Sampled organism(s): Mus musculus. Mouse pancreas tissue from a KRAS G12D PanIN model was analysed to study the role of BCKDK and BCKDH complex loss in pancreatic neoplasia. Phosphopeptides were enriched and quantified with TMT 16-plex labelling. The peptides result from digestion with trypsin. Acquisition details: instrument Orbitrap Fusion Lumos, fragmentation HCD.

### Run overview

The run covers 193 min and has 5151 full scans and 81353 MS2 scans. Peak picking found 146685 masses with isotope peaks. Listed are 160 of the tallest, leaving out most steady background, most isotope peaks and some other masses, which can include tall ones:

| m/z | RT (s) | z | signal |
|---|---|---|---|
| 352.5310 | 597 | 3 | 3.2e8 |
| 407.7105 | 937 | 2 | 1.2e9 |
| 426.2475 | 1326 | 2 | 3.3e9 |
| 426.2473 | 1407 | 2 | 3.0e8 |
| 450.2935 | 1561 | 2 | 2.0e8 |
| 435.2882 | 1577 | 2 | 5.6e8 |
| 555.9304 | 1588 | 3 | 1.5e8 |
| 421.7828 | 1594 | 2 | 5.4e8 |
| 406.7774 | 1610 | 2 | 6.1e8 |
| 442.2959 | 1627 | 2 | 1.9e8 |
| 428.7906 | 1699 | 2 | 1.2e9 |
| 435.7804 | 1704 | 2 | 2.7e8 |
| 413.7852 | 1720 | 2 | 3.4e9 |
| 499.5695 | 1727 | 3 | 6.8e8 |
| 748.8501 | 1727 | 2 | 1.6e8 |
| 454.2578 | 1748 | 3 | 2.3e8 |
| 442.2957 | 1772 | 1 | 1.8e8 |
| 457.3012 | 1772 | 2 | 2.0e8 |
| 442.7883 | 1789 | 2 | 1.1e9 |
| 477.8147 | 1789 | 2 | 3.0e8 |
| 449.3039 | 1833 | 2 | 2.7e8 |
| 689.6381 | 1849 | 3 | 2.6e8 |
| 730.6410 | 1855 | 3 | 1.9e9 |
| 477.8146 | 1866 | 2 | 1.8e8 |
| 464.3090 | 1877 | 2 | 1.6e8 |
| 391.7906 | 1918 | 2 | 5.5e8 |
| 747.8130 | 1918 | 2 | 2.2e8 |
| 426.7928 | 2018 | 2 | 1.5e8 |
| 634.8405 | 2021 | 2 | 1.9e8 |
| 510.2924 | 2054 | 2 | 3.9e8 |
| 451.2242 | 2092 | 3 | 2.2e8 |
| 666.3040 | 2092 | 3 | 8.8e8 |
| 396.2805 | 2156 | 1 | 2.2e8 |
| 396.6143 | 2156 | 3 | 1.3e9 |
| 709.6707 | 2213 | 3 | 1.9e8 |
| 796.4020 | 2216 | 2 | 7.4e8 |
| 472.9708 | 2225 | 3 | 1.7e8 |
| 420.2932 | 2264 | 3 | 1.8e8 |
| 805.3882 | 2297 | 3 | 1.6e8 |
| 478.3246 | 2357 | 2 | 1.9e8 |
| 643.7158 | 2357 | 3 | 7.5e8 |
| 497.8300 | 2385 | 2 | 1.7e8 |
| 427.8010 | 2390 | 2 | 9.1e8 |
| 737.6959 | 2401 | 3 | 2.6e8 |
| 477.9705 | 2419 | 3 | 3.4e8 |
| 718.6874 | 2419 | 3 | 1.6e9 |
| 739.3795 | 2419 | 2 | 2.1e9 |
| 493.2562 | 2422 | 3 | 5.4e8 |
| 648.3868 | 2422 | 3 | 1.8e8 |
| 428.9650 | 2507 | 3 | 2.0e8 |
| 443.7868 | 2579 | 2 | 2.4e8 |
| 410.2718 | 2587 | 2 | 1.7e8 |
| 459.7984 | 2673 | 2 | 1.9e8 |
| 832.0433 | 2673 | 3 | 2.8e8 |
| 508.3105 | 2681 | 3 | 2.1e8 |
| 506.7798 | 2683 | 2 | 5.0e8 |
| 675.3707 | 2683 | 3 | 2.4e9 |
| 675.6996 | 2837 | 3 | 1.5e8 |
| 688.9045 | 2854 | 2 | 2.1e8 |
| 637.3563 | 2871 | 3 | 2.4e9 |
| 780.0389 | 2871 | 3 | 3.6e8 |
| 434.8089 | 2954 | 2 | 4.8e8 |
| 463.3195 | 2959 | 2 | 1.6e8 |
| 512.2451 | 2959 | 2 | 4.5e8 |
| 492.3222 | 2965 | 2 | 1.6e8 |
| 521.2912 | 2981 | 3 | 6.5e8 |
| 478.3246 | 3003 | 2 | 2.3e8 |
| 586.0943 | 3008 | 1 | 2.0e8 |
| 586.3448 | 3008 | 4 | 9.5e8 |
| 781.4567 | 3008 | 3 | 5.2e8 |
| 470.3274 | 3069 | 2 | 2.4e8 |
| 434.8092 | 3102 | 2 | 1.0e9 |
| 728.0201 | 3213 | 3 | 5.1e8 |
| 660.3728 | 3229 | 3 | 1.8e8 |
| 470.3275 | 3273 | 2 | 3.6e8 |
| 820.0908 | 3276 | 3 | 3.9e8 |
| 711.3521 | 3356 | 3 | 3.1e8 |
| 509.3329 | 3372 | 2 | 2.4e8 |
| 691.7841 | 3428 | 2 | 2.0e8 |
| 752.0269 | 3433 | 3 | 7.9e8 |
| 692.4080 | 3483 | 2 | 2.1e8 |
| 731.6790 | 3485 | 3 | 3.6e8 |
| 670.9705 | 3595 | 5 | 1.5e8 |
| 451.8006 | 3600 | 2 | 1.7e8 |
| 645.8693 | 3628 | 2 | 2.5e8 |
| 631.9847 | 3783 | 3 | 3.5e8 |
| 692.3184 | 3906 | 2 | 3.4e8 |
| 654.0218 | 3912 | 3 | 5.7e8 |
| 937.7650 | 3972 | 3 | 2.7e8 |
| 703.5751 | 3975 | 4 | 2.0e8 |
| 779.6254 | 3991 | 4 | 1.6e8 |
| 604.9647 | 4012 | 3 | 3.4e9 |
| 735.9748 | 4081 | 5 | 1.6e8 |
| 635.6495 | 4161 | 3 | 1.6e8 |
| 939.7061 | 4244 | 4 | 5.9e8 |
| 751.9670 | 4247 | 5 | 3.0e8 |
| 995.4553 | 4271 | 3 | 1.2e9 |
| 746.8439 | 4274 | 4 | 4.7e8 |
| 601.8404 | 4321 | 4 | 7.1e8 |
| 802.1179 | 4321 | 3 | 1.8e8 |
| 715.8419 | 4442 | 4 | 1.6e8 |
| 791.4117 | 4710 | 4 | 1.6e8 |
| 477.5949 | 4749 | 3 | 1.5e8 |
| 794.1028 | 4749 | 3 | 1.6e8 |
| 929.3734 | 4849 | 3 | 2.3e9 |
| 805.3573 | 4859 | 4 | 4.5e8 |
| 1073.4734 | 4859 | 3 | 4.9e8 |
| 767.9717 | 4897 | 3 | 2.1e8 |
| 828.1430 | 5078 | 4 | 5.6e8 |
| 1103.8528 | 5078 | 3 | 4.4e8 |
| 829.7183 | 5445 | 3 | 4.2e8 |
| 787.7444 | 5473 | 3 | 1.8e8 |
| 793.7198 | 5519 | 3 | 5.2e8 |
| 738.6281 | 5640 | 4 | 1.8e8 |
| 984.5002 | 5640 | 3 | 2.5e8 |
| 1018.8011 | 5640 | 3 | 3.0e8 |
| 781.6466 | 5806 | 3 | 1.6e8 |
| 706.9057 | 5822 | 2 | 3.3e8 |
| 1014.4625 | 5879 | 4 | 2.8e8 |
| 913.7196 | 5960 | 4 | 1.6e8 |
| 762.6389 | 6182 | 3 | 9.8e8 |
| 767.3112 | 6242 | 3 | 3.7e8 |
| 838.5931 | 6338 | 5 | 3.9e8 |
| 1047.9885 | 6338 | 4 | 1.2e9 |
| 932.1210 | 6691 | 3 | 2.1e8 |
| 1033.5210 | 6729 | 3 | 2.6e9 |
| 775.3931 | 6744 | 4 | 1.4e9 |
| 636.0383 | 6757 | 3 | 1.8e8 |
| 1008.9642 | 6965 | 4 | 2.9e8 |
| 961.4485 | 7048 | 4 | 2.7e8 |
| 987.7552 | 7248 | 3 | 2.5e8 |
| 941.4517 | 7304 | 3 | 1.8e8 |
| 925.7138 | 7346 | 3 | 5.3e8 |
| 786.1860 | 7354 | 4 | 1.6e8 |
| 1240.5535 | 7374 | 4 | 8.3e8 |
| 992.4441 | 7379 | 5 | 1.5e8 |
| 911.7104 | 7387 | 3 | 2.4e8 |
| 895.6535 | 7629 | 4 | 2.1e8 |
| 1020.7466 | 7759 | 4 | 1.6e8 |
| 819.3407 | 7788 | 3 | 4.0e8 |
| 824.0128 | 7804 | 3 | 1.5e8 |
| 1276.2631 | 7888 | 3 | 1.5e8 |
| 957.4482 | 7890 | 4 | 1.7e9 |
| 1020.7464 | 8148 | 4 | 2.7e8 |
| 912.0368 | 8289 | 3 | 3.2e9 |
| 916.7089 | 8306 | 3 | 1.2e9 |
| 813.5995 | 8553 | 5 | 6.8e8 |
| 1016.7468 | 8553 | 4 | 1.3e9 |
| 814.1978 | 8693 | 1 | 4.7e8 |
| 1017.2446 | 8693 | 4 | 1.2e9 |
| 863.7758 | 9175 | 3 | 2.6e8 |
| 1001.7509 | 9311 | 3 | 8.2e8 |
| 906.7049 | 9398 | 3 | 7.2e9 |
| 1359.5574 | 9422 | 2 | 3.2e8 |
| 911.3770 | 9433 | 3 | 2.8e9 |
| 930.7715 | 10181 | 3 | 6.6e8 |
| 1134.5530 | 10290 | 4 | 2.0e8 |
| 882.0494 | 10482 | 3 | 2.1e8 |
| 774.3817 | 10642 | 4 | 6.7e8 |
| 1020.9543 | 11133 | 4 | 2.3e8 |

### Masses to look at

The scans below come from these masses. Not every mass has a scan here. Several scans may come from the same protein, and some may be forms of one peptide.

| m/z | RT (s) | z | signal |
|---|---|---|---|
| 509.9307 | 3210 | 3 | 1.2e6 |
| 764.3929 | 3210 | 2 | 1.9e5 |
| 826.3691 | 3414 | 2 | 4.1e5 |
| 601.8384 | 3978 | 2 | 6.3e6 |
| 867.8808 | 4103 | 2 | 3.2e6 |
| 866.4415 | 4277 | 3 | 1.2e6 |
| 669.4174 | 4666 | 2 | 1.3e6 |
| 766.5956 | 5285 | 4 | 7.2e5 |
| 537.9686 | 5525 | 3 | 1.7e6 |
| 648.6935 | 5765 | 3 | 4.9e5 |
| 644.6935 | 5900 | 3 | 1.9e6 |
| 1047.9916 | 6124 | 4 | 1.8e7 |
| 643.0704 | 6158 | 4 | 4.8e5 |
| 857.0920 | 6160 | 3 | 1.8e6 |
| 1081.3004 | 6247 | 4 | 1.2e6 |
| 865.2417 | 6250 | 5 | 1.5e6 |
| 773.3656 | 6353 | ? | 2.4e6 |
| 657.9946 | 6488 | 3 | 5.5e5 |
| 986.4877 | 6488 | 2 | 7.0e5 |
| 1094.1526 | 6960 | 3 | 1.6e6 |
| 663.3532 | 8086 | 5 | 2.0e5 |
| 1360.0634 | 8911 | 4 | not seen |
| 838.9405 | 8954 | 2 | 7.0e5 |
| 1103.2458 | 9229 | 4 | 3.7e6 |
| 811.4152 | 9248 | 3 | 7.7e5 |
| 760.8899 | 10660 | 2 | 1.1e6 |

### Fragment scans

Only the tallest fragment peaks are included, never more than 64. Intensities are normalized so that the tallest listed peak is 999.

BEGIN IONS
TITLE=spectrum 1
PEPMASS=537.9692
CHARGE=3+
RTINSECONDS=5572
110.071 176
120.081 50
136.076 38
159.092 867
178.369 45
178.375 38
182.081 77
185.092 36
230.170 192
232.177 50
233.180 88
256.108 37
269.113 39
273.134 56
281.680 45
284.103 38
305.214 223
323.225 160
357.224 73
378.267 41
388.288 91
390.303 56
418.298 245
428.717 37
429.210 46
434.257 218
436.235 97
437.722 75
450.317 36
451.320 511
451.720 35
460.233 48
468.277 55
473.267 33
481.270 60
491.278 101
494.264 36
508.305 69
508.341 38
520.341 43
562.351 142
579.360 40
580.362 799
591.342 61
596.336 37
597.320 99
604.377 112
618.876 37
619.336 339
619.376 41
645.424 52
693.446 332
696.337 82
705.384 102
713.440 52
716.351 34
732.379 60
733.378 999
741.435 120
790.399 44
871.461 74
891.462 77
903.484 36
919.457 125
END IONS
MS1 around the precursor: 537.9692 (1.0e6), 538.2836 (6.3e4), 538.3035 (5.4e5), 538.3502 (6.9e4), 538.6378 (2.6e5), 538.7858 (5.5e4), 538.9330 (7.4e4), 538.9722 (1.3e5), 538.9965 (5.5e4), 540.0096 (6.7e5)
Interpretation: (+304.21)-EGQNWLEK(+304.21)
Match confidence: very strong
Not ruled out: none
From: Signal peptidase complex catalytic subunit SEC11C (Sec11c, Q9D8V7)
Annotated peaks: 159.09 Imm-W, 281.68 y2-H2O++, 305.21 intact tag, 429.21 int WLE, 434.26 b1, 451.32 y1, 473.27 b2-H2O, 491.28 b2, 562.35 y2-H2O, 580.36 y2, 591.34 a3, 619.34 b3, 693.45 y3, 705.38 a4, 716.35 b4-NH3, 733.38 b4, 891.46 a5, 919.46 b5

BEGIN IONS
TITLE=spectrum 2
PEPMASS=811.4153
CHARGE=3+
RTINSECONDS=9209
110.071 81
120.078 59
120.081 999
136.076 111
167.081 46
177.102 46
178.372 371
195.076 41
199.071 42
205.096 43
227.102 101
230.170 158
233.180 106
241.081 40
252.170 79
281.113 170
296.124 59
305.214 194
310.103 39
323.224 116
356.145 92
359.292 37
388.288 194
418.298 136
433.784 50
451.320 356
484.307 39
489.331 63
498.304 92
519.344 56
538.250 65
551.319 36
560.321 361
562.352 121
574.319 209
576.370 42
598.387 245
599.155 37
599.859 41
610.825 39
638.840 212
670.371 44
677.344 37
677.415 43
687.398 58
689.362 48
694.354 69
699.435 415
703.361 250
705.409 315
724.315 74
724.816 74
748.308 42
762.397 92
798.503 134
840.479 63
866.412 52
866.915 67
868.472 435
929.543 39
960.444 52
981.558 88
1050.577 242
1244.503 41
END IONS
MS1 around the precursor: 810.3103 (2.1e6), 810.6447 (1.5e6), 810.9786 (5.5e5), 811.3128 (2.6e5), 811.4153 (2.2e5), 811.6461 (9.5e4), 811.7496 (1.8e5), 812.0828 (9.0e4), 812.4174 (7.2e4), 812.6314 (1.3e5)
Interpretation: (+304.21)-LASEYLS(+79.97)PEEMVTFK(+304.21)
Match confidence: very strong
Not ruled out: none
From: U4/U6.U5 tri-snRNP-associated protein 1 (Sart1, Q9Z315)
Annotated peaks: 120.08 Imm-F, 136.08 Imm-Y, 227.10 int PE, 305.21 intact tag, 356.15 int PEE, 418.30 b1, 451.32 y1, 489.33 b2, 576.37 b3, 598.39 y2, 677.42 a4, 687.40 b4-H2O, 699.44 y3, 705.41 b4, 798.50 y4, 840.48 a5, 868.47 b5, 929.54 y5, 981.56 b6, 1050.58 b7-H3PO4

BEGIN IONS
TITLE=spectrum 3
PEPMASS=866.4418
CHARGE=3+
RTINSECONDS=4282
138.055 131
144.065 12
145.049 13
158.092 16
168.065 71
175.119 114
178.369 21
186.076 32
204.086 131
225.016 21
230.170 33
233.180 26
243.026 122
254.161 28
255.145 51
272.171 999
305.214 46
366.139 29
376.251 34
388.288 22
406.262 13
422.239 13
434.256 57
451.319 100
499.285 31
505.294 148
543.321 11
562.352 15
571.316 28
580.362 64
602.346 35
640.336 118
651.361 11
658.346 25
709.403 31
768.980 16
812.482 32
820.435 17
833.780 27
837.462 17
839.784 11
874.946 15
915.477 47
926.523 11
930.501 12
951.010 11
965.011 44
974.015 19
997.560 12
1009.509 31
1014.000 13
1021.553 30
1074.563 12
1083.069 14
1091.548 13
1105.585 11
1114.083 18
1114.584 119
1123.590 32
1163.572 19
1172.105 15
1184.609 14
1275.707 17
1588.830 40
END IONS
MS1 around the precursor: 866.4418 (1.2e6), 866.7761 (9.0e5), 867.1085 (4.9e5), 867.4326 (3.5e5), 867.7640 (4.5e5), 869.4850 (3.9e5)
Interpretation: (+304.21)-EHS(+79.97)PSESEK(+304.21)EVVIADPR
Match confidence: weak
Not ruled out: (+304.21)-EHSPS(+79.97)ESEK(+304.21)EVVIADPR [very weak]; (+304.21)-EHSPSES(+79.97)EK(+304.21)EVVIADPR [very weak]
From: Transcriptional repressor NF-X1 (Nfx1, B1AY10)
Annotated peaks under the best match: 158.09 y1-NH3, 175.12 y1, 254.16 y2-H2O, 255.15 y2-NH3, 272.17 y2, 305.21 intact tag, 406.26 a1, 434.26 b1, 543.32 a2, 562.35 int EK(+304.21), 571.32 b2, 640.34 b3-H3PO4, 833.78 p-H3PO4+++, 915.48 b11-H3PO4++, 930.50 y14++, 965.01 b12-H3PO4++, 1014.00 b12++, 1021.55 b13-H3PO4++, 1114.58 b15-H3PO4++, 1163.57 b15++

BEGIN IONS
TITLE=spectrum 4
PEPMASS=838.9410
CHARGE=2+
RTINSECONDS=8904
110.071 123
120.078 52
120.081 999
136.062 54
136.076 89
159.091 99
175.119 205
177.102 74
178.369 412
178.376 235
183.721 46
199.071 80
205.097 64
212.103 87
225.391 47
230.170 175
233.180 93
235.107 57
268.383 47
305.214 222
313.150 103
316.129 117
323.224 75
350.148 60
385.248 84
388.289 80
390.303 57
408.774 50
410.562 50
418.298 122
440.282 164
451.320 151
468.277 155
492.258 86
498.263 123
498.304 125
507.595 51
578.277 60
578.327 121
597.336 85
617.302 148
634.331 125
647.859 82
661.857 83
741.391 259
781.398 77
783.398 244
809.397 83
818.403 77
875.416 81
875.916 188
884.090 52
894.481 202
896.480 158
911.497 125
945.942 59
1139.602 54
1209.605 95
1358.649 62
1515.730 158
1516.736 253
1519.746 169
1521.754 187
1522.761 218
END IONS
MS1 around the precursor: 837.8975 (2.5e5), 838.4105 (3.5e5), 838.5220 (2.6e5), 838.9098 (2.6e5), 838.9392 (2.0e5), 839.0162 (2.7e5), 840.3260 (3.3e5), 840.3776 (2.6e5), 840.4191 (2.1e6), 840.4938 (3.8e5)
Interpretation: (+304.21)-YWEIFPNTFR
Match confidence: very strong
Not ruled out: none
From: Decorin (Dcn, P28654)
Annotated peaks: 120.08 Imm-F, 136.08 Imm-Y, 159.09 Imm-W, 175.12 y1, 305.21 intact tag, 313.15 int PNT, 440.28 a1, 468.28 b1, 617.30 y5-NH3, 634.33 y5, 781.40 y6, 783.40 b3, 894.48 y7, 896.48 b4, 1209.61 y9

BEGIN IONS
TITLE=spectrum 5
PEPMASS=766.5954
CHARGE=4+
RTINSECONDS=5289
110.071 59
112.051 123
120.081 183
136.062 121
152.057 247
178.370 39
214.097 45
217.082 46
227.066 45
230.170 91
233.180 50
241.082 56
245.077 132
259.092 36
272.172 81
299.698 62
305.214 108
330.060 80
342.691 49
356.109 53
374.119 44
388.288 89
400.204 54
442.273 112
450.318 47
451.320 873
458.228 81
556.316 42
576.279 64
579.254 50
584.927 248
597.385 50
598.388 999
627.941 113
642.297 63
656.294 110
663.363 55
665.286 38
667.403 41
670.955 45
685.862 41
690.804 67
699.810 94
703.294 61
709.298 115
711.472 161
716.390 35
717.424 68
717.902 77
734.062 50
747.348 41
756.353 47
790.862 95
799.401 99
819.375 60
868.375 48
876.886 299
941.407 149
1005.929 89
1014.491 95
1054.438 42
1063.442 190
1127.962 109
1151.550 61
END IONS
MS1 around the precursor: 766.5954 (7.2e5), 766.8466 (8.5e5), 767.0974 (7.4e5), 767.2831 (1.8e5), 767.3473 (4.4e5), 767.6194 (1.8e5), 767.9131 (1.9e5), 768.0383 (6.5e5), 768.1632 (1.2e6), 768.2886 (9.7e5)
Interpretation: (+304.21)-HNQDSQHC(+57.02)S(+79.97)LSGDEEDELFK(+304.21)
Match confidence: moderate
Not ruled out: (+304.21)-HNQDSQHC(+57.02)SLS(+79.97)GDEEDELFK(+304.21) [very weak]
From: FK506-binding protein 15 (Fkbp15, Q6P9Q6)
Annotated peaks under the best match: 110.07 Imm-H, 120.08 Imm-F, 217.08 int DE-CO, 227.07 int DE-H2O, 241.08 int EE-H2O, 245.08 int DE, 259.09 int EE, 299.70 y2++, 305.21 intact tag, 342.69 b3++, 356.11 int DEE-H2O, 374.12 int DEE, 400.20 b4++, 442.27 b1, 451.32 y1, 556.32 b2, 576.28 b7++, 598.39 y2, 656.29 b8++, 690.80 b9-H3PO4++, 711.47 y3, 747.35 b10-H3PO4++, 790.86 b11-H3PO4++, 799.40 b4, 819.38 b12-H3PO4++, 941.41 b14-H3PO4++, 1005.93 b15-H3PO4++, 1014.49 b6, 1063.44 b16-H3PO4++, 1127.96 b17-H3PO4++, 1151.55 b7

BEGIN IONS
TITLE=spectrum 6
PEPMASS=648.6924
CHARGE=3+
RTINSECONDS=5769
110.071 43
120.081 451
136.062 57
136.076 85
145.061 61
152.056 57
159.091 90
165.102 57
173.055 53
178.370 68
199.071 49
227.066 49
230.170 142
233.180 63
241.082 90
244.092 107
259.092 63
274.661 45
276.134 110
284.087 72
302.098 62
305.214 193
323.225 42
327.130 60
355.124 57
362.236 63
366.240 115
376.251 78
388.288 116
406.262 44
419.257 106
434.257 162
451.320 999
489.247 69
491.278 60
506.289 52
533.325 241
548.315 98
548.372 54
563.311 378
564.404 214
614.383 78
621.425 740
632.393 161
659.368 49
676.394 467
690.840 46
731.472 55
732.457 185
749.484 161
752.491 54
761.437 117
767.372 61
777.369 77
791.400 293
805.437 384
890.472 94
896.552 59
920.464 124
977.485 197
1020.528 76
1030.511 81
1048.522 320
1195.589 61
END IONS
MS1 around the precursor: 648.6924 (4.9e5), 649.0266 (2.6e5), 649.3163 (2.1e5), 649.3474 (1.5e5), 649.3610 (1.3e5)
Interpretation: (+304.21)-NSGIEN(+0.98)GAFQGLK(+304.21)
Match confidence: very strong
Not ruled out: none
From: Decorin (Dcn, P28654)
Annotated peaks: 120.08 Imm-F, 145.06 int SG, 173.06 int N(+0.98)G, 244.09 int N(+0.98)GA, 276.13 int FQ, 284.09 int EN(+0.98)G-H2O, 302.10 int EN(+0.98)G, 305.21 intact tag, 419.26 b1, 451.32 y1, 506.29 b2, 563.31 b3, 564.40 y2, 621.43 y3, 659.37 b4-NH3, 676.39 b4, 731.47 y4-H2O, 732.46 y4-NH3, 749.48 y4, 805.44 b5, 896.55 y5, 920.46 b6, 977.49 b7, 1020.53 a8, 1030.51 b8-H2O, 1048.52 b8, 1195.59 b9

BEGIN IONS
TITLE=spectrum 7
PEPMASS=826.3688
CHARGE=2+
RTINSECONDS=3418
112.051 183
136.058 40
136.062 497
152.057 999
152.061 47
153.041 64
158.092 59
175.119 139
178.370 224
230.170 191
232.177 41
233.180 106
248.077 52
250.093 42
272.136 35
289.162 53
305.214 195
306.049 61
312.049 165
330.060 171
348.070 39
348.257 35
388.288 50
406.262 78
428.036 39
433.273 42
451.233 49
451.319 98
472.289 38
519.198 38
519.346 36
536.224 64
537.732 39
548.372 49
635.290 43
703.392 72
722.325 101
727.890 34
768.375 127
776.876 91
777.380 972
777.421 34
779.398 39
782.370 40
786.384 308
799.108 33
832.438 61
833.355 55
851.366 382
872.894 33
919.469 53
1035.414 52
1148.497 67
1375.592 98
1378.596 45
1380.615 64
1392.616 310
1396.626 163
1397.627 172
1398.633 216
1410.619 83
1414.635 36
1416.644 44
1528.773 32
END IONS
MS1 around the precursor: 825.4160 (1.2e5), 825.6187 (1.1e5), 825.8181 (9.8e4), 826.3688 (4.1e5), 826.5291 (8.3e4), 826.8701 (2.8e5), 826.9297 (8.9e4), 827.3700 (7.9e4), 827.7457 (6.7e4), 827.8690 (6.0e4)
Interpretation: (+304.21)-TLS(+79.97)DESVC(+57.02)SNR
Match confidence: very strong
Not ruled out: none
From: Signal-induced proliferation-associated 1-like protein 2 (Sipa1l2, Q80TE4)
Annotated peaks: 158.09 y1-NH3, 175.12 y1, 272.14 y2-NH3, 289.16 y2, 305.21 intact tag, 406.26 b1, 519.20 y4-NH3, 519.35 b2, 536.22 y4, 635.29 y5, 703.39 b4-H3PO4, 722.33 y6, 777.38 p-H3PO4++, 832.44 b5-H3PO4, 833.36 y7-H2O, 851.37 y7, 919.47 b6-H3PO4, 1035.41 y9-H3PO4, 1148.50 y10-H3PO4

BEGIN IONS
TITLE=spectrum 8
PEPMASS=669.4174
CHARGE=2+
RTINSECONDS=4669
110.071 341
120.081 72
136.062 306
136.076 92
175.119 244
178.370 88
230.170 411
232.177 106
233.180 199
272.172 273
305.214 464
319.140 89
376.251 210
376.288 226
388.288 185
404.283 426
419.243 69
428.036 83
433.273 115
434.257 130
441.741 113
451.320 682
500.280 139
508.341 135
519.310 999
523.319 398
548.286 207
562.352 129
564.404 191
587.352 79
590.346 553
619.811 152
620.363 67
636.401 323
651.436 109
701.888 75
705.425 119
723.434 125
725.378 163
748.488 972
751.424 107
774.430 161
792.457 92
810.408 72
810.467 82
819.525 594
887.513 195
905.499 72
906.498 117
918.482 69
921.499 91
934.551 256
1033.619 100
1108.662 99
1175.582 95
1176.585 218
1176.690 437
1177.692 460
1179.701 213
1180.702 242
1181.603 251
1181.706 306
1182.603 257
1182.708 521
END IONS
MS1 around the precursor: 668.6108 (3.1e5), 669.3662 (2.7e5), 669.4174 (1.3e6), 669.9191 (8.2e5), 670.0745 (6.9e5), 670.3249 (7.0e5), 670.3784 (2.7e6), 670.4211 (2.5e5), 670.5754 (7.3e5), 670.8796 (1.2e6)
Interpretation: (+304.21)-VDAPSLK(+304.21)
Match confidence: very strong
Not ruled out: none
From: Decorin (Dcn, P28654)
Annotated peaks: 305.21 intact tag, 376.29 a1, 404.28 b1, 451.32 y1, 519.31 b2, 562.35 a3, 564.40 y2, 590.35 b3, 651.44 y3, 748.49 y4, 774.43 b5, 819.53 y5, 887.51 b6, 934.55 y6

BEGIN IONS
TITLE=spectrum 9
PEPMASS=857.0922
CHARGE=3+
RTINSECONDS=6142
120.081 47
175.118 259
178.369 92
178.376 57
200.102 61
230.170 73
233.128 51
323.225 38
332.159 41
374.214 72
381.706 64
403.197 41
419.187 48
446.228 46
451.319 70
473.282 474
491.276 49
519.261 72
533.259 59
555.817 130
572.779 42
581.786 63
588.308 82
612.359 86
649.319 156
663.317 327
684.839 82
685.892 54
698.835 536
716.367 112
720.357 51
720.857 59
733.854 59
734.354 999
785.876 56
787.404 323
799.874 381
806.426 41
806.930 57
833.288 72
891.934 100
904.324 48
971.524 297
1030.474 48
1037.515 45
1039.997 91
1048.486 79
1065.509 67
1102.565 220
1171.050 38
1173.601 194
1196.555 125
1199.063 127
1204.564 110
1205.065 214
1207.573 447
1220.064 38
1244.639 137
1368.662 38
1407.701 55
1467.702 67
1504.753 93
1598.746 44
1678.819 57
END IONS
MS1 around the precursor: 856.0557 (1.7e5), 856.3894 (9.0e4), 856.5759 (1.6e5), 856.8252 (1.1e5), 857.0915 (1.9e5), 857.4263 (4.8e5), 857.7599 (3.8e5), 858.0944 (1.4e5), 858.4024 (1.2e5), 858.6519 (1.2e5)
Interpretation: (+304.21)-ADRDESSPYAAMLAAQDVAQR
Match confidence: very strong
Not ruled out: none
From: Small ribosomal subunit protein uS11 (Rps14, P62264)
Annotated peaks: 175.12 y1, 200.10 int AQ, 332.16 int PYA, 374.21 y3, 381.71 b4++, 403.20 int PYAA, 446.23 b5++, 473.28 y4, 491.28 b2, 533.26 b7++, 572.78 b8-H2O++, 581.79 b8++, 588.31 y5, 663.32 b9++, 698.84 b10++, 716.37 y6, 734.35 b11++, 787.40 y7, 799.87 b12++, 891.93 b14++, 971.52 y9, 1037.52 a7, 1040.00 y19++, 1048.49 b7-NH3, 1065.51 b7, 1102.57 y10, 1173.60 y11, 1244.64 y12, 1407.70 y13, 1467.70 b11, 1504.75 y14, 1598.75 b12, 1678.82 y16

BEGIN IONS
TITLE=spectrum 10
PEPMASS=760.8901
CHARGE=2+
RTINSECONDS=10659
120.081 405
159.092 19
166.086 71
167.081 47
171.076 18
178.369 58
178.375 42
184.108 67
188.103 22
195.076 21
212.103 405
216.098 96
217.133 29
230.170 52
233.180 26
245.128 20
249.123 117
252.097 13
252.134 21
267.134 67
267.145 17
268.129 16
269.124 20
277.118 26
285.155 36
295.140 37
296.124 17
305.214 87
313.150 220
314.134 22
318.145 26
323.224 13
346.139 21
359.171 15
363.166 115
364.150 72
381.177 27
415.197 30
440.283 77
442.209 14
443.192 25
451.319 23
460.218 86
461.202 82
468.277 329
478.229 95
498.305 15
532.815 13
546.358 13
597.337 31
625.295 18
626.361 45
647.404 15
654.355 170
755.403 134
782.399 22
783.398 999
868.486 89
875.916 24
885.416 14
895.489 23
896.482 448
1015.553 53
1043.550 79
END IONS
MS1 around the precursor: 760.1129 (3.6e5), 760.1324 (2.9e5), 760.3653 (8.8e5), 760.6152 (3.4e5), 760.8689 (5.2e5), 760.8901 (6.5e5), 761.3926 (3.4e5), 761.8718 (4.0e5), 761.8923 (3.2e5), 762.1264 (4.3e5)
Against scan 4, this peptide measures about 156.10 Da lighter. Recurring here: scan 4's b1, b3 and b4. Moved by the same mass: scan 4's y5 to 478.23 (y4 here), y6 to 625.30 (y5 here).
Interpretation: (+304.21)-YWEIFPNTF
Match confidence: very strong
Not ruled out: none
From: Decorin (Dcn, P28654)
Annotated peaks: 120.08 Imm-F, 159.09 Imm-W, 166.09 y1, 184.11 int PN-CO, 188.10 int NT-CO, 212.10 int PN, 216.10 int NT, 217.13 int FP-CO, 245.13 int FP, 249.12 y2-H2O, 267.13 y2, 295.14 int PNT-H2O, 305.21 intact tag, 313.15 int PNT, 359.17 int FPN, 363.17 y3-H2O, 364.15 y3-NH3, 381.18 y3, 440.28 a1, 460.22 y4-H2O, 461.20 y4-NH3, 468.28 b1, 478.23 y4, 625.30 y5, 626.36 a2, 654.36 b2, 755.40 a3, 783.40 b3, 868.49 a4, 896.48 b4, 1015.55 a5, 1043.55 b5

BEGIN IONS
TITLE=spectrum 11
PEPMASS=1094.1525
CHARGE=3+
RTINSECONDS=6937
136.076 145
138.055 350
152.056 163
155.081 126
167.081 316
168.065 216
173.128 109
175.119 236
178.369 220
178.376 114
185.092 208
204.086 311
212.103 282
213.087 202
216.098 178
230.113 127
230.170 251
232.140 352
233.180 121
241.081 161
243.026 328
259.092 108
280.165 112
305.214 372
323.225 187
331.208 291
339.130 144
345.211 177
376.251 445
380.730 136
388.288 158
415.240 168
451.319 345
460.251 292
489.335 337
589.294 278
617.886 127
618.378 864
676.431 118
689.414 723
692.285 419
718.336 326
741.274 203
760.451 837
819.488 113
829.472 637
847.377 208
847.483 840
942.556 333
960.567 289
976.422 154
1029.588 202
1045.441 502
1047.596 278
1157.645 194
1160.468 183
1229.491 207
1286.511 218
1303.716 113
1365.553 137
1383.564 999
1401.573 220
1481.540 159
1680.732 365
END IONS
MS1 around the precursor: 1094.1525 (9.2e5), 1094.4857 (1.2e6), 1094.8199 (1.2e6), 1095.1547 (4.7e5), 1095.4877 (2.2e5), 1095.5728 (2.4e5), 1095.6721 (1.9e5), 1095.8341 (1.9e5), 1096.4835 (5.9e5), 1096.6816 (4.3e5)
Interpretation: (+304.21)-ALEAASLSQQTPSLPGS(+79.97)DS(+79.97)EEEEEVGR
Match confidence: weak
Not ruled out: (+304.21)-ALEAASLSQQT(+79.97)PSLPGSDS(+79.97)EEEEEVGR [very weak]; (+304.21)-ALEAASLSQQTPS(+79.97)LPGSDS(+79.97)EEEEEVGR [very weak]
From: Ribosomal RNA-processing protein 8 (Rrp8, Q9DB85)
Annotated peaks under the best match: 155.08 int PG, 167.08 int PS-H2O, 175.12 y1, 185.09 int PS, 212.10 int QT-H2O, 216.10 int SQ, 230.11 int QT, 232.14 y2, 241.08 int EE-H2O, 259.09 int EE, 305.21 intact tag, 331.21 y3, 376.25 b1, 460.25 y4, 489.34 b2, 589.29 y5, 618.38 b3, 689.41 b4, 718.34 y6, 741.27 y13-H3PO4++, 760.45 b5, 819.49 a6, 829.47 b6-H2O, 847.38 y7, 847.48 b6, 942.56 b7-H2O, 960.57 b7, 976.42 y8, 1029.59 b8-H2O, 1045.44 y9-H3PO4, 1047.60 b8, 1157.65 b9-H2O, 1160.47 y10-H3PO4, 1303.72 b10, 1481.54 y13-H3PO4

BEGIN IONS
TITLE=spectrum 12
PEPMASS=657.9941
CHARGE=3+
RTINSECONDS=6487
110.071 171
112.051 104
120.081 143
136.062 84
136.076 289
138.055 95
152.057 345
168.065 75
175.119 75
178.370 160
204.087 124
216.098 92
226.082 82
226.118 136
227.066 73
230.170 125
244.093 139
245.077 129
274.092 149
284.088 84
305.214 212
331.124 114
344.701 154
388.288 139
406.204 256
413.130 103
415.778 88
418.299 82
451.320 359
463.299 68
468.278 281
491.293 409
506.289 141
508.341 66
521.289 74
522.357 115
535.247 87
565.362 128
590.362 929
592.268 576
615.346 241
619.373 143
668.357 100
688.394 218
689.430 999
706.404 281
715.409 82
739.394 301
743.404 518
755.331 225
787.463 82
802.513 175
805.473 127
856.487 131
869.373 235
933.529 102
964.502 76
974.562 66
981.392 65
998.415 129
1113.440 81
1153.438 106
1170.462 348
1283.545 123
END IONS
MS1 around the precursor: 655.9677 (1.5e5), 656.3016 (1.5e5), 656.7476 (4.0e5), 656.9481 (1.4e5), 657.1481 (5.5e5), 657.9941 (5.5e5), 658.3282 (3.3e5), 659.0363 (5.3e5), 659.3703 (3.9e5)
Interpretation: (+304.21)-WVVIGDENYGEGSSR
Match confidence: very strong
Not ruled out: none
From: Aconitate hydratase, mitochondrial (Aco2, Q99KI0)
Annotated peaks: 136.08 Imm-Y, 175.12 y1, 216.10 int EN-CO, 226.08 int EN-H2O, 227.07 int DE-H2O, 244.09 int EN, 245.08 int DE, 305.21 intact tag, 331.12 int GEGS, 406.20 y4, 463.30 a1, 491.29 b1, 535.25 y5, 590.36 b2, 592.27 y6, 689.43 b3, 755.33 y7, 802.51 b4, 869.37 y8, 974.56 b6, 981.39 y9-NH3, 998.42 y9, 1113.44 y10, 1153.44 y11-NH3, 1170.46 y11, 1283.55 y12

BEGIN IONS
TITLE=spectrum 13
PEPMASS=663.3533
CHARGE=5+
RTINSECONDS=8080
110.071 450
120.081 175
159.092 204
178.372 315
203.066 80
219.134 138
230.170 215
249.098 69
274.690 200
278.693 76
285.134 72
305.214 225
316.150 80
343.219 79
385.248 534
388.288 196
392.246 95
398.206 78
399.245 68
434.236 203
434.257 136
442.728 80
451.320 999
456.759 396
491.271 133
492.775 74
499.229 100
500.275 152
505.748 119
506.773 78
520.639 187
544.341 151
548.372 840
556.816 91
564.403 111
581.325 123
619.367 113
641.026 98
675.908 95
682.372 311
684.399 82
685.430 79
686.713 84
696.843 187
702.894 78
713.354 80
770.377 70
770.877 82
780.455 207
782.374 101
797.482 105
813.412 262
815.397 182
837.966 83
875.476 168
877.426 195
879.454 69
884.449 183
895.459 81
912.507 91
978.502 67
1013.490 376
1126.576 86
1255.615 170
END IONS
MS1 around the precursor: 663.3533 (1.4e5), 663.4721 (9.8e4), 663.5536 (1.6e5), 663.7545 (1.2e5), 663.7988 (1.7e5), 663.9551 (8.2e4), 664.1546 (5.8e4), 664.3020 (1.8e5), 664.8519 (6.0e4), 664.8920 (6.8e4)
Interpretation: (+304.21)-EFTMAEIEHFVDPTEK(+304.21)DHPK(+304.21)
Match confidence: very strong
Not ruled out: none
From: Glycine--tRNA ligase (Gars1, Q9CZD3)
Annotated peaks: 110.07 Imm-H, 120.08 Imm-F, 274.69 y2++, 285.13 int HF, 305.21 intact tag, 343.22 y3++, 434.26 b1, 451.32 y1, 499.23 int HFVD, 520.64 y8+++, 548.37 y2, 581.33 b2, 641.03 y11+++, 682.37 b3, 685.43 y3, 686.71 y12+++, 696.84 b9++, 770.38 b10++, 770.88 b10++ 13C, 780.46 y8++, 813.41 b4, 837.97 y9++, 875.48 int PTEK(+304.21)D, 877.43 b12++, 884.45 b5, 1013.49 b6, 1126.58 b7, 1255.62 b8

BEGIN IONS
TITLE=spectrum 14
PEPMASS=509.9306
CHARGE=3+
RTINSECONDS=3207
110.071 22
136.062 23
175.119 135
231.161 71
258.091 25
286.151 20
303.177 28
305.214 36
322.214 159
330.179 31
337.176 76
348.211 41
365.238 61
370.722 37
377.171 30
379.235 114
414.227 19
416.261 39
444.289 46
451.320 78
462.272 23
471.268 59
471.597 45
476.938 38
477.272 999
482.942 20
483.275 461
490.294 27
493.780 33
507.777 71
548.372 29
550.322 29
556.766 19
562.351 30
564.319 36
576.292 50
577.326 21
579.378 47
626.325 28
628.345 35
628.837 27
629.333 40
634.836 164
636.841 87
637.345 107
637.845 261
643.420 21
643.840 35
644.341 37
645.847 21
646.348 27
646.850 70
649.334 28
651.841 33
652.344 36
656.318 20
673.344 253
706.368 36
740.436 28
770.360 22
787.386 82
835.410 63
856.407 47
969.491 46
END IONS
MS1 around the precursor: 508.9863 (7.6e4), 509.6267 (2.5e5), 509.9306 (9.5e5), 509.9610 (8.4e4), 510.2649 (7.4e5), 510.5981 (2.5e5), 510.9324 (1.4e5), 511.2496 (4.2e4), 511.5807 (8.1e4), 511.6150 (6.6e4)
Interpretation: (+304.21)-RLS(+79.97)NPC(+57.02)IQR
Match confidence: very strong
Not ruled out: none
From: Pleckstrin homology domain-containing family A member 1 (Plekha1, Q8BUL6)
Annotated peaks: 175.12 y1, 231.16 b1++, 258.09 int PC(+57.02), 286.15 y2-NH3, 303.18 y2, 305.21 intact tag, 322.21 b3-H3PO4++, 337.18 y5++, 379.24 b4-H3PO4++, 416.26 y3, 477.27 p-H3PO4+++, 507.78 b6-H3PO4++, 556.77 b6++, 564.32 b7-H3PO4++, 576.29 y4, 628.35 b8-H3PO4++, 643.42 b3-H3PO4, 656.32 y5-NH3, 673.34 y5, 770.36 y6-NH3, 787.39 y6, 856.41 y7-H3PO4, 969.49 y8-H3PO4

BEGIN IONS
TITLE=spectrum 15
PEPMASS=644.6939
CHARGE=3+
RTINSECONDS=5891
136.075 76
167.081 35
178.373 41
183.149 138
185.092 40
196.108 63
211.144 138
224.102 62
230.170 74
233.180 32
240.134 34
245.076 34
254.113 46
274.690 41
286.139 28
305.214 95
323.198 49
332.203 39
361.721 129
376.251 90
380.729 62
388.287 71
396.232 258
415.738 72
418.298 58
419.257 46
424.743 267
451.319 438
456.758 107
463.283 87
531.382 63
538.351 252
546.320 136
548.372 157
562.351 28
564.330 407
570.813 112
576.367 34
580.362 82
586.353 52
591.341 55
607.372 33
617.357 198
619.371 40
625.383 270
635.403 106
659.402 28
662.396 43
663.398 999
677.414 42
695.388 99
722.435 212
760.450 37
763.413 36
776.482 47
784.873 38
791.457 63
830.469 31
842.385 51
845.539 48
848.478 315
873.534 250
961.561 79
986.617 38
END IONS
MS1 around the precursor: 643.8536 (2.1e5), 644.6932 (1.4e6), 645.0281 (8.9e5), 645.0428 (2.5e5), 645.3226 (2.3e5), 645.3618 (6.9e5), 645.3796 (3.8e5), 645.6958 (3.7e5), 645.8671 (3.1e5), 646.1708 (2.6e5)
Interpretation: (+304.21)-ASTVPIIGS(+79.97)PSSK(+304.21)
Match confidence: very strong
Not ruled out: none
From: Protein FAM13A (Fam13a, Q8BGI4)
Annotated peaks: 167.08 int PS-H2O, 183.15 int PI-CO, 185.09 int PS, 211.14 int PI, 305.21 intact tag, 361.72 y4++, 376.25 b1, 396.23 y5-H3PO4++, 424.74 y6-H3PO4++, 451.32 y1, 463.28 b2, 538.35 y2, 546.32 b3-H2O, 564.33 b3, 586.35 y9-H3PO4++, 607.37 y3-H2O, 625.38 y3, 635.40 a4, 663.40 b4, 722.44 y4, 760.45 b5, 791.46 y5-H3PO4, 845.54 a6, 848.48 y6-H3PO4, 873.53 b6, 961.56 y7-H3PO4, 986.62 b7

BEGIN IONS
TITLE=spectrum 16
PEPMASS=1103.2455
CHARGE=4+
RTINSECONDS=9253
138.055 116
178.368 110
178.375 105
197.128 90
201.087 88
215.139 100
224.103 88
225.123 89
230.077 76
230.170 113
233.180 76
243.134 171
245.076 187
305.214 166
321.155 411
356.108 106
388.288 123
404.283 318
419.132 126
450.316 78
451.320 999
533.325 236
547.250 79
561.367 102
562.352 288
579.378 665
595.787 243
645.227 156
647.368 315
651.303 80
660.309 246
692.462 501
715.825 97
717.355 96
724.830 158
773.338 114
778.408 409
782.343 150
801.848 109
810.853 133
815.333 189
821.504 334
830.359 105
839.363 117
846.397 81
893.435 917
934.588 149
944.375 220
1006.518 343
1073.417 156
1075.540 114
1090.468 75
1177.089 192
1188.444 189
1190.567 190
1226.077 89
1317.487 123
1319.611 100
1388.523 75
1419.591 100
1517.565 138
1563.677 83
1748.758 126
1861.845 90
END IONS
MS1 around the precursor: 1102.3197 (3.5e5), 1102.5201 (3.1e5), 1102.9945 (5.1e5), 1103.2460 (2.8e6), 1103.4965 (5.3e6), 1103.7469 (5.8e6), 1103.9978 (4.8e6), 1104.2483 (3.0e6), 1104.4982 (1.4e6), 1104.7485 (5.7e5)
Interpretation: (+304.21)-VENMDIS(+79.97)DEEDGGALPPGS(+79.97)PEGLEEDEAELELQK(+304.21)
Match confidence: very strong
Not ruled out: none
From: U4/U6.U5 tri-snRNP-associated protein 1 (Sart1, Q9Z315)
Annotated peaks: 201.09 int EA, 215.14 int LE-CO, 225.12 int LE-H2O, 230.08 int DGG, 243.13 int LE, 245.08 int DE, 305.21 intact tag, 404.28 b1, 419.13 int PPGS(+79.97), 451.32 y1, 533.33 b2, 561.37 y2-H2O, 562.35 y2-NH3, 579.38 y2, 645.23 int PPGS(+79.97)PE, 647.37 b3, 692.46 y3, 778.41 b4, 821.50 y4, 893.44 b5, 934.59 y5, 1006.52 b6, 1075.54 b7-H3PO4, 1177.09 y19-H3PO4++, 1190.57 b8-H3PO4, 1226.08 y19++, 1319.61 b9-H3PO4, 1563.68 b11-H3PO4, 1748.76 b14-H3PO4, 1861.85 b15-H3PO4

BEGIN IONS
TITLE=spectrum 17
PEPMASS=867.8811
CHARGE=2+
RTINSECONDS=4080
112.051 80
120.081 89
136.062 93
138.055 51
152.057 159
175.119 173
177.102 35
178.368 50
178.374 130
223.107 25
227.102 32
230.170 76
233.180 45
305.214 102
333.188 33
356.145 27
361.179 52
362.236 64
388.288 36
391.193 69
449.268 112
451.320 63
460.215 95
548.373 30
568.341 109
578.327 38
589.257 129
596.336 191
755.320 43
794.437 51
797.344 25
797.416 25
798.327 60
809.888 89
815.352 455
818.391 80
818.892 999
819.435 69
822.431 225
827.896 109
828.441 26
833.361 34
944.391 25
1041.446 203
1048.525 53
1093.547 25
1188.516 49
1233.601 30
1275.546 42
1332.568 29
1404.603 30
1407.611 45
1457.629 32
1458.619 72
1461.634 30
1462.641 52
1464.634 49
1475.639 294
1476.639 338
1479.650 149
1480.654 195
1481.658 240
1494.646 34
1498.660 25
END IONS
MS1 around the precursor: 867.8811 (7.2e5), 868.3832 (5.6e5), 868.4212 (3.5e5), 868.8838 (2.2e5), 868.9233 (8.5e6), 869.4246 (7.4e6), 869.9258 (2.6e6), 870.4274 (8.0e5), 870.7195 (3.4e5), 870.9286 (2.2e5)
Interpretation: (+304.21)-GSFPEPEES(+79.97)SER
Match confidence: strong
Not ruled out: none
From: Latent-transforming growth factor beta-binding protein 4 (Ltbp4, Q8K4G1)
Annotated peaks: 120.08 Imm-F, 175.12 y1, 227.10 int PE, 305.21 intact tag, 356.15 int EPE, 362.24 b1, 391.19 y3, 449.27 b2, 460.22 y4-H3PO4, 568.34 a3, 578.33 b3-H2O, 589.26 y5-H3PO4, 596.34 b3, 794.44 a5, 815.35 y7-H3PO4, 818.89 p-H3PO4++, 822.43 b5, 944.39 y8-H3PO4, 1041.45 y9-H3PO4, 1048.53 b7, 1188.52 y10-H3PO4, 1275.55 y11-H3PO4

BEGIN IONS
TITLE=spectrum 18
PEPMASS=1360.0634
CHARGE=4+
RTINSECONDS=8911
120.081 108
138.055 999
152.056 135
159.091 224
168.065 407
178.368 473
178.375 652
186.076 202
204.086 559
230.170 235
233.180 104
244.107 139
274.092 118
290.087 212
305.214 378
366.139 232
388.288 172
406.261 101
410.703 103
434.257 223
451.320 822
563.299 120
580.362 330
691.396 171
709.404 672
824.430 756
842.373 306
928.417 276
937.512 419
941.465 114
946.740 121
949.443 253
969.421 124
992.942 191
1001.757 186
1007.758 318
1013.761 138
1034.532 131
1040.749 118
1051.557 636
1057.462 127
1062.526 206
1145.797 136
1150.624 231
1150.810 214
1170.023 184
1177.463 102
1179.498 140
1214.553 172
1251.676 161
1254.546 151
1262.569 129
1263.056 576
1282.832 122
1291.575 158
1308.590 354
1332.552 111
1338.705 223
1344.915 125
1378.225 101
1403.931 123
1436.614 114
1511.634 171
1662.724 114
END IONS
Interpretation: (+304.21)-EEQEELMDFERDEERS(+79.97)ANGGS(+79.97)ES(+79.97)DGEENIGWSTVNLDEEK(+304.21)
Match confidence: weak
Not ruled out: none
From: U4/U6.U5 tri-snRNP-associated protein 1 (Sart1, Q9Z315), if the peptide is right
Annotated peaks: 120.08 Imm-F, 159.09 Imm-W, 244.11 int GW, 305.21 intact tag, 406.26 a1, 434.26 b1, 451.32 y1, 563.30 b2, 580.36 y2, 691.40 y3-H2O, 709.40 y3, 824.43 y4, 928.42 b12++, 937.51 y5, 949.44 b5, 992.94 b13++, 1034.53 y6-NH3, 1051.56 y6, 1057.46 b14++, 1062.53 b6, 1150.62 y7, 1170.02 b16-H3PO4++, 1251.68 y8, 1262.57 b18-H3PO4++, 1291.58 b8-NH3, 1308.59 b8, 1338.71 y9

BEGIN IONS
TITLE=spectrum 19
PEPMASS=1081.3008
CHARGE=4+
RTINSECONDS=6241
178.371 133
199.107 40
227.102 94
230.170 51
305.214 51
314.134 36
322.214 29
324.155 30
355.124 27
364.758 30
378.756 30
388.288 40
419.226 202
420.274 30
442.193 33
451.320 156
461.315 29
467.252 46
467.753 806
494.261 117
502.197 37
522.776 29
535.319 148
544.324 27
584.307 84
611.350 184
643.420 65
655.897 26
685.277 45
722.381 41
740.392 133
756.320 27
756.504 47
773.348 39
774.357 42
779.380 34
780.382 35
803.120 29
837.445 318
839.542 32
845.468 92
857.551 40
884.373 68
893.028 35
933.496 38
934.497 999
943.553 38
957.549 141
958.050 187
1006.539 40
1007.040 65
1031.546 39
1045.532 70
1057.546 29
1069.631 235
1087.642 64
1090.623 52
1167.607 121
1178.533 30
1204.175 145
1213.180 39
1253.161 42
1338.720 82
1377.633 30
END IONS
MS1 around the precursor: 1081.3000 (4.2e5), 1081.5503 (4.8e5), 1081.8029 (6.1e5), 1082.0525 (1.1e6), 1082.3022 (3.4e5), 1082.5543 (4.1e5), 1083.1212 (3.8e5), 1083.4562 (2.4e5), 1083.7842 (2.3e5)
Interpretation: (+304.21)-RLS(+79.97)LTPDPEK(+304.21)GEPPALDPESQGGEAQPPEC(+57.02)K(+304.21)
Match confidence: strong
Not ruled out: none
From: FK506-binding protein 15 (Fkbp15, Q6P9Q6)
Annotated peaks: 199.11 int TP, 227.10 int PE, 305.21 intact tag, 314.13 int TPD, 322.21 b3-H3PO4++, 324.16 int EPP, 378.76 b4-H3PO4++, 419.23 y4++, 442.19 int PESQ, 451.32 y1, 461.32 b1, 467.75 y5++, 494.26 int PPALD, 522.78 y6-H2O++, 535.32 b7-H3PO4++, 584.31 b7++, 611.35 y2, 643.42 b3-H3PO4, 722.38 y3-H2O, 740.39 y3, 756.50 b4-H3PO4, 837.45 y4, 845.47 int PEK(+304.21)GE, 857.55 b5-H3PO4, 893.03 b11-H3PO4++, 933.50 b11-NH3++, 934.50 y5, 957.55 b12-H3PO4++, 958.05 b12-H3PO4++ 13C, 1006.54 b12++, 1007.04 b12++ 13C, 1045.53 y6-NH3, 1069.63 b7-H3PO4, 1167.61 b7, 1204.18 b17-H3PO4++, 1253.16 b17++

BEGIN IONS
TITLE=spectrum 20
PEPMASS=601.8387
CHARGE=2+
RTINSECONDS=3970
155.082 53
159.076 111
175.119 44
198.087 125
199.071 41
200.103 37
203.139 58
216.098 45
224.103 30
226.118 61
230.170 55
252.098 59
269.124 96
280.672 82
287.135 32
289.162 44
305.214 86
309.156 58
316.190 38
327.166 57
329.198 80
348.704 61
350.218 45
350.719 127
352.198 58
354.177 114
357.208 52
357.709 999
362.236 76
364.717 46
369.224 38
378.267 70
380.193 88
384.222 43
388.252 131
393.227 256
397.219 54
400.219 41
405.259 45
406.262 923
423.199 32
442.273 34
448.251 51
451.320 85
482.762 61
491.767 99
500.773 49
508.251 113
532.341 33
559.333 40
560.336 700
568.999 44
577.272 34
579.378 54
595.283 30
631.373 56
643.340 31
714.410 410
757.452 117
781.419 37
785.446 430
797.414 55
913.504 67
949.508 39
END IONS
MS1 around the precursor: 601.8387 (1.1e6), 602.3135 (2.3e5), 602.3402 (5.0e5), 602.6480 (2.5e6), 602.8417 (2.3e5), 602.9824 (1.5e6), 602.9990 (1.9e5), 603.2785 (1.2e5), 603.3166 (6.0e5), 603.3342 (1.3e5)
Interpretation: (+304.21)-TPGPGAQSAL
Match confidence: very strong
Not ruled out: none
From: Small ribosomal subunit protein uS11 (Rps14, P62264)
Annotated peaks: 203.14 y2, 226.12 int PGA, 269.12 int AQS-H2O, 287.14 int AQS, 305.21 intact tag, 309.16 int PGPG, 354.18 int PGAQ, 378.27 a1, 380.19 int PGPGA, 400.22 y4-H2O, 406.26 b1, 508.25 int PGPGAQ, 532.34 a3, 560.34 b3, 643.34 y7, 714.41 b5, 757.45 a6, 785.45 b6, 797.41 y9, 913.50 b7

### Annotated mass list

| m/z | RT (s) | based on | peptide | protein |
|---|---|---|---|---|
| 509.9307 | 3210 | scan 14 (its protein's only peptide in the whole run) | (+304.21)-RLS(+79.97)NPC(+57.02)IQR | Plekha1 (rests on one peptide) |
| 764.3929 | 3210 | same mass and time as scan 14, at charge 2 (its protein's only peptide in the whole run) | (+304.21)-RLS(+79.97)NPC(+57.02)IQR | Plekha1 (rests on one peptide) |
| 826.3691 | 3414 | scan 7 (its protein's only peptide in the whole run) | (+304.21)-TLS(+79.97)DESVC(+57.02)SNR | Sipa1l2 (rests on one peptide) |
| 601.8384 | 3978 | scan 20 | (+304.21)-TPGPGAQSAL | Rps14 |
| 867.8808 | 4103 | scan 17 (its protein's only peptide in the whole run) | (+304.21)-GSFPEPEES(+79.97)SER | Ltbp4 (rests on one peptide) |
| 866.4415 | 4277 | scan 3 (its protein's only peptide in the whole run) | (+304.21)-EHS(+79.97)PSESEK(+304.21)EVVIADPR (site uncertain) | Nfx1 (rests on one peptide) |
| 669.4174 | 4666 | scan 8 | (+304.21)-VDAPSLK(+304.21) | Dcn |
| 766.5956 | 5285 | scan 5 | (+304.21)-HNQDSQHC(+57.02)S(+79.97)LSGDEEDELFK(+304.21) (site uncertain) | Fkbp15 |
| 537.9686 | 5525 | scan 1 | (+304.21)-EGQNWLEK(+304.21) | Sec11c |
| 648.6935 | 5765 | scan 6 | (+304.21)-NSGIEN(+0.98)GAFQGLK(+304.21) | Dcn |
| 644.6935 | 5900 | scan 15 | (+304.21)-ASTVPIIGS(+79.97)PSSK(+304.21) | Fam13a |
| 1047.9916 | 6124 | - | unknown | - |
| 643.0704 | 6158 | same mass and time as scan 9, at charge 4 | (+304.21)-ADRDESSPYAAMLAAQDVAQR | Rps14 |
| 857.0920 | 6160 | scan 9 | (+304.21)-ADRDESSPYAAMLAAQDVAQR | Rps14 |
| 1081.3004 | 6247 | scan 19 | (+304.21)-RLS(+79.97)LTPDPEK(+304.21)GEPPALDPESQGGEAQPPEC(+57.02)K(+304.21) | Fkbp15 |
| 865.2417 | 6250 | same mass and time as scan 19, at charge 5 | (+304.21)-RLS(+79.97)LTPDPEK(+304.21)GEPPALDPESQGGEAQPPEC(+57.02)K(+304.21) | Fkbp15 |
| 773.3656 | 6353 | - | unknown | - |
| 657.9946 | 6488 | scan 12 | (+304.21)-WVVIGDENYGEGSSR | Aco2 |
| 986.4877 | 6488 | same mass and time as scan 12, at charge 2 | (+304.21)-WVVIGDENYGEGSSR | Aco2 |
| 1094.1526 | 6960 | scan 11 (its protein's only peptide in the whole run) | (+304.21)-ALEAASLSQQTPSLPGS(+79.97)DS(+79.97)EEEEEVGR (site uncertain) | Rrp8 (rests on one peptide) |
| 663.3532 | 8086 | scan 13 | (+304.21)-EFTMAEIEHFVDPTEK(+304.21)DHPK(+304.21) | Gars1 |
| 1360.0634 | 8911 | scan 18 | (+304.21)-EEQEELMDFERDEERS(+79.97)ANGGS(+79.97)ES(+79.97)DGEENIGWSTVNLDEEK(+304.21) (only a guess) | Sart1, if the peptide is right |
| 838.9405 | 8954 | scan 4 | (+304.21)-YWEIFPNTFR | Dcn |
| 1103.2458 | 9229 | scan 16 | (+304.21)-VENMDIS(+79.97)DEEDGGALPPGS(+79.97)PEGLEEDEAELELQK(+304.21) | Sart1 |
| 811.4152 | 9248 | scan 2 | (+304.21)-LASEYLS(+79.97)PEEMVTFK(+304.21) | Sart1 |
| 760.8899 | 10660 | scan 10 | (+304.21)-YWEIFPNTF | Dcn |

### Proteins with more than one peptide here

- Scans 2 and 16: 2 peptides of U4/U6.U5 tri-snRNP-associated protein 1 (Sart1, Q9Z315). These scans cover residues 386-400 and 474-507 of its 806 residues. Scan 18 may belong here too.
- Scans 4, 6, 8 and 10: 4 peptides of Decorin (Dcn, P28654). These scans cover residues 183-195, 231-237 and 331-340 of its 354 residues.
- Scans 5 and 19: 2 peptides of FK506-binding protein 15 (Fkbp15, Q6P9Q6). These scans cover residues 1089-1119 and 1149-1168 of its 1216 residues.
- Scans 9 and 20: 2 peptides of Small ribosomal subunit protein uS11 (Rps14, P62264). These scans cover residues 64-84 and 107-116 of its 151 residues.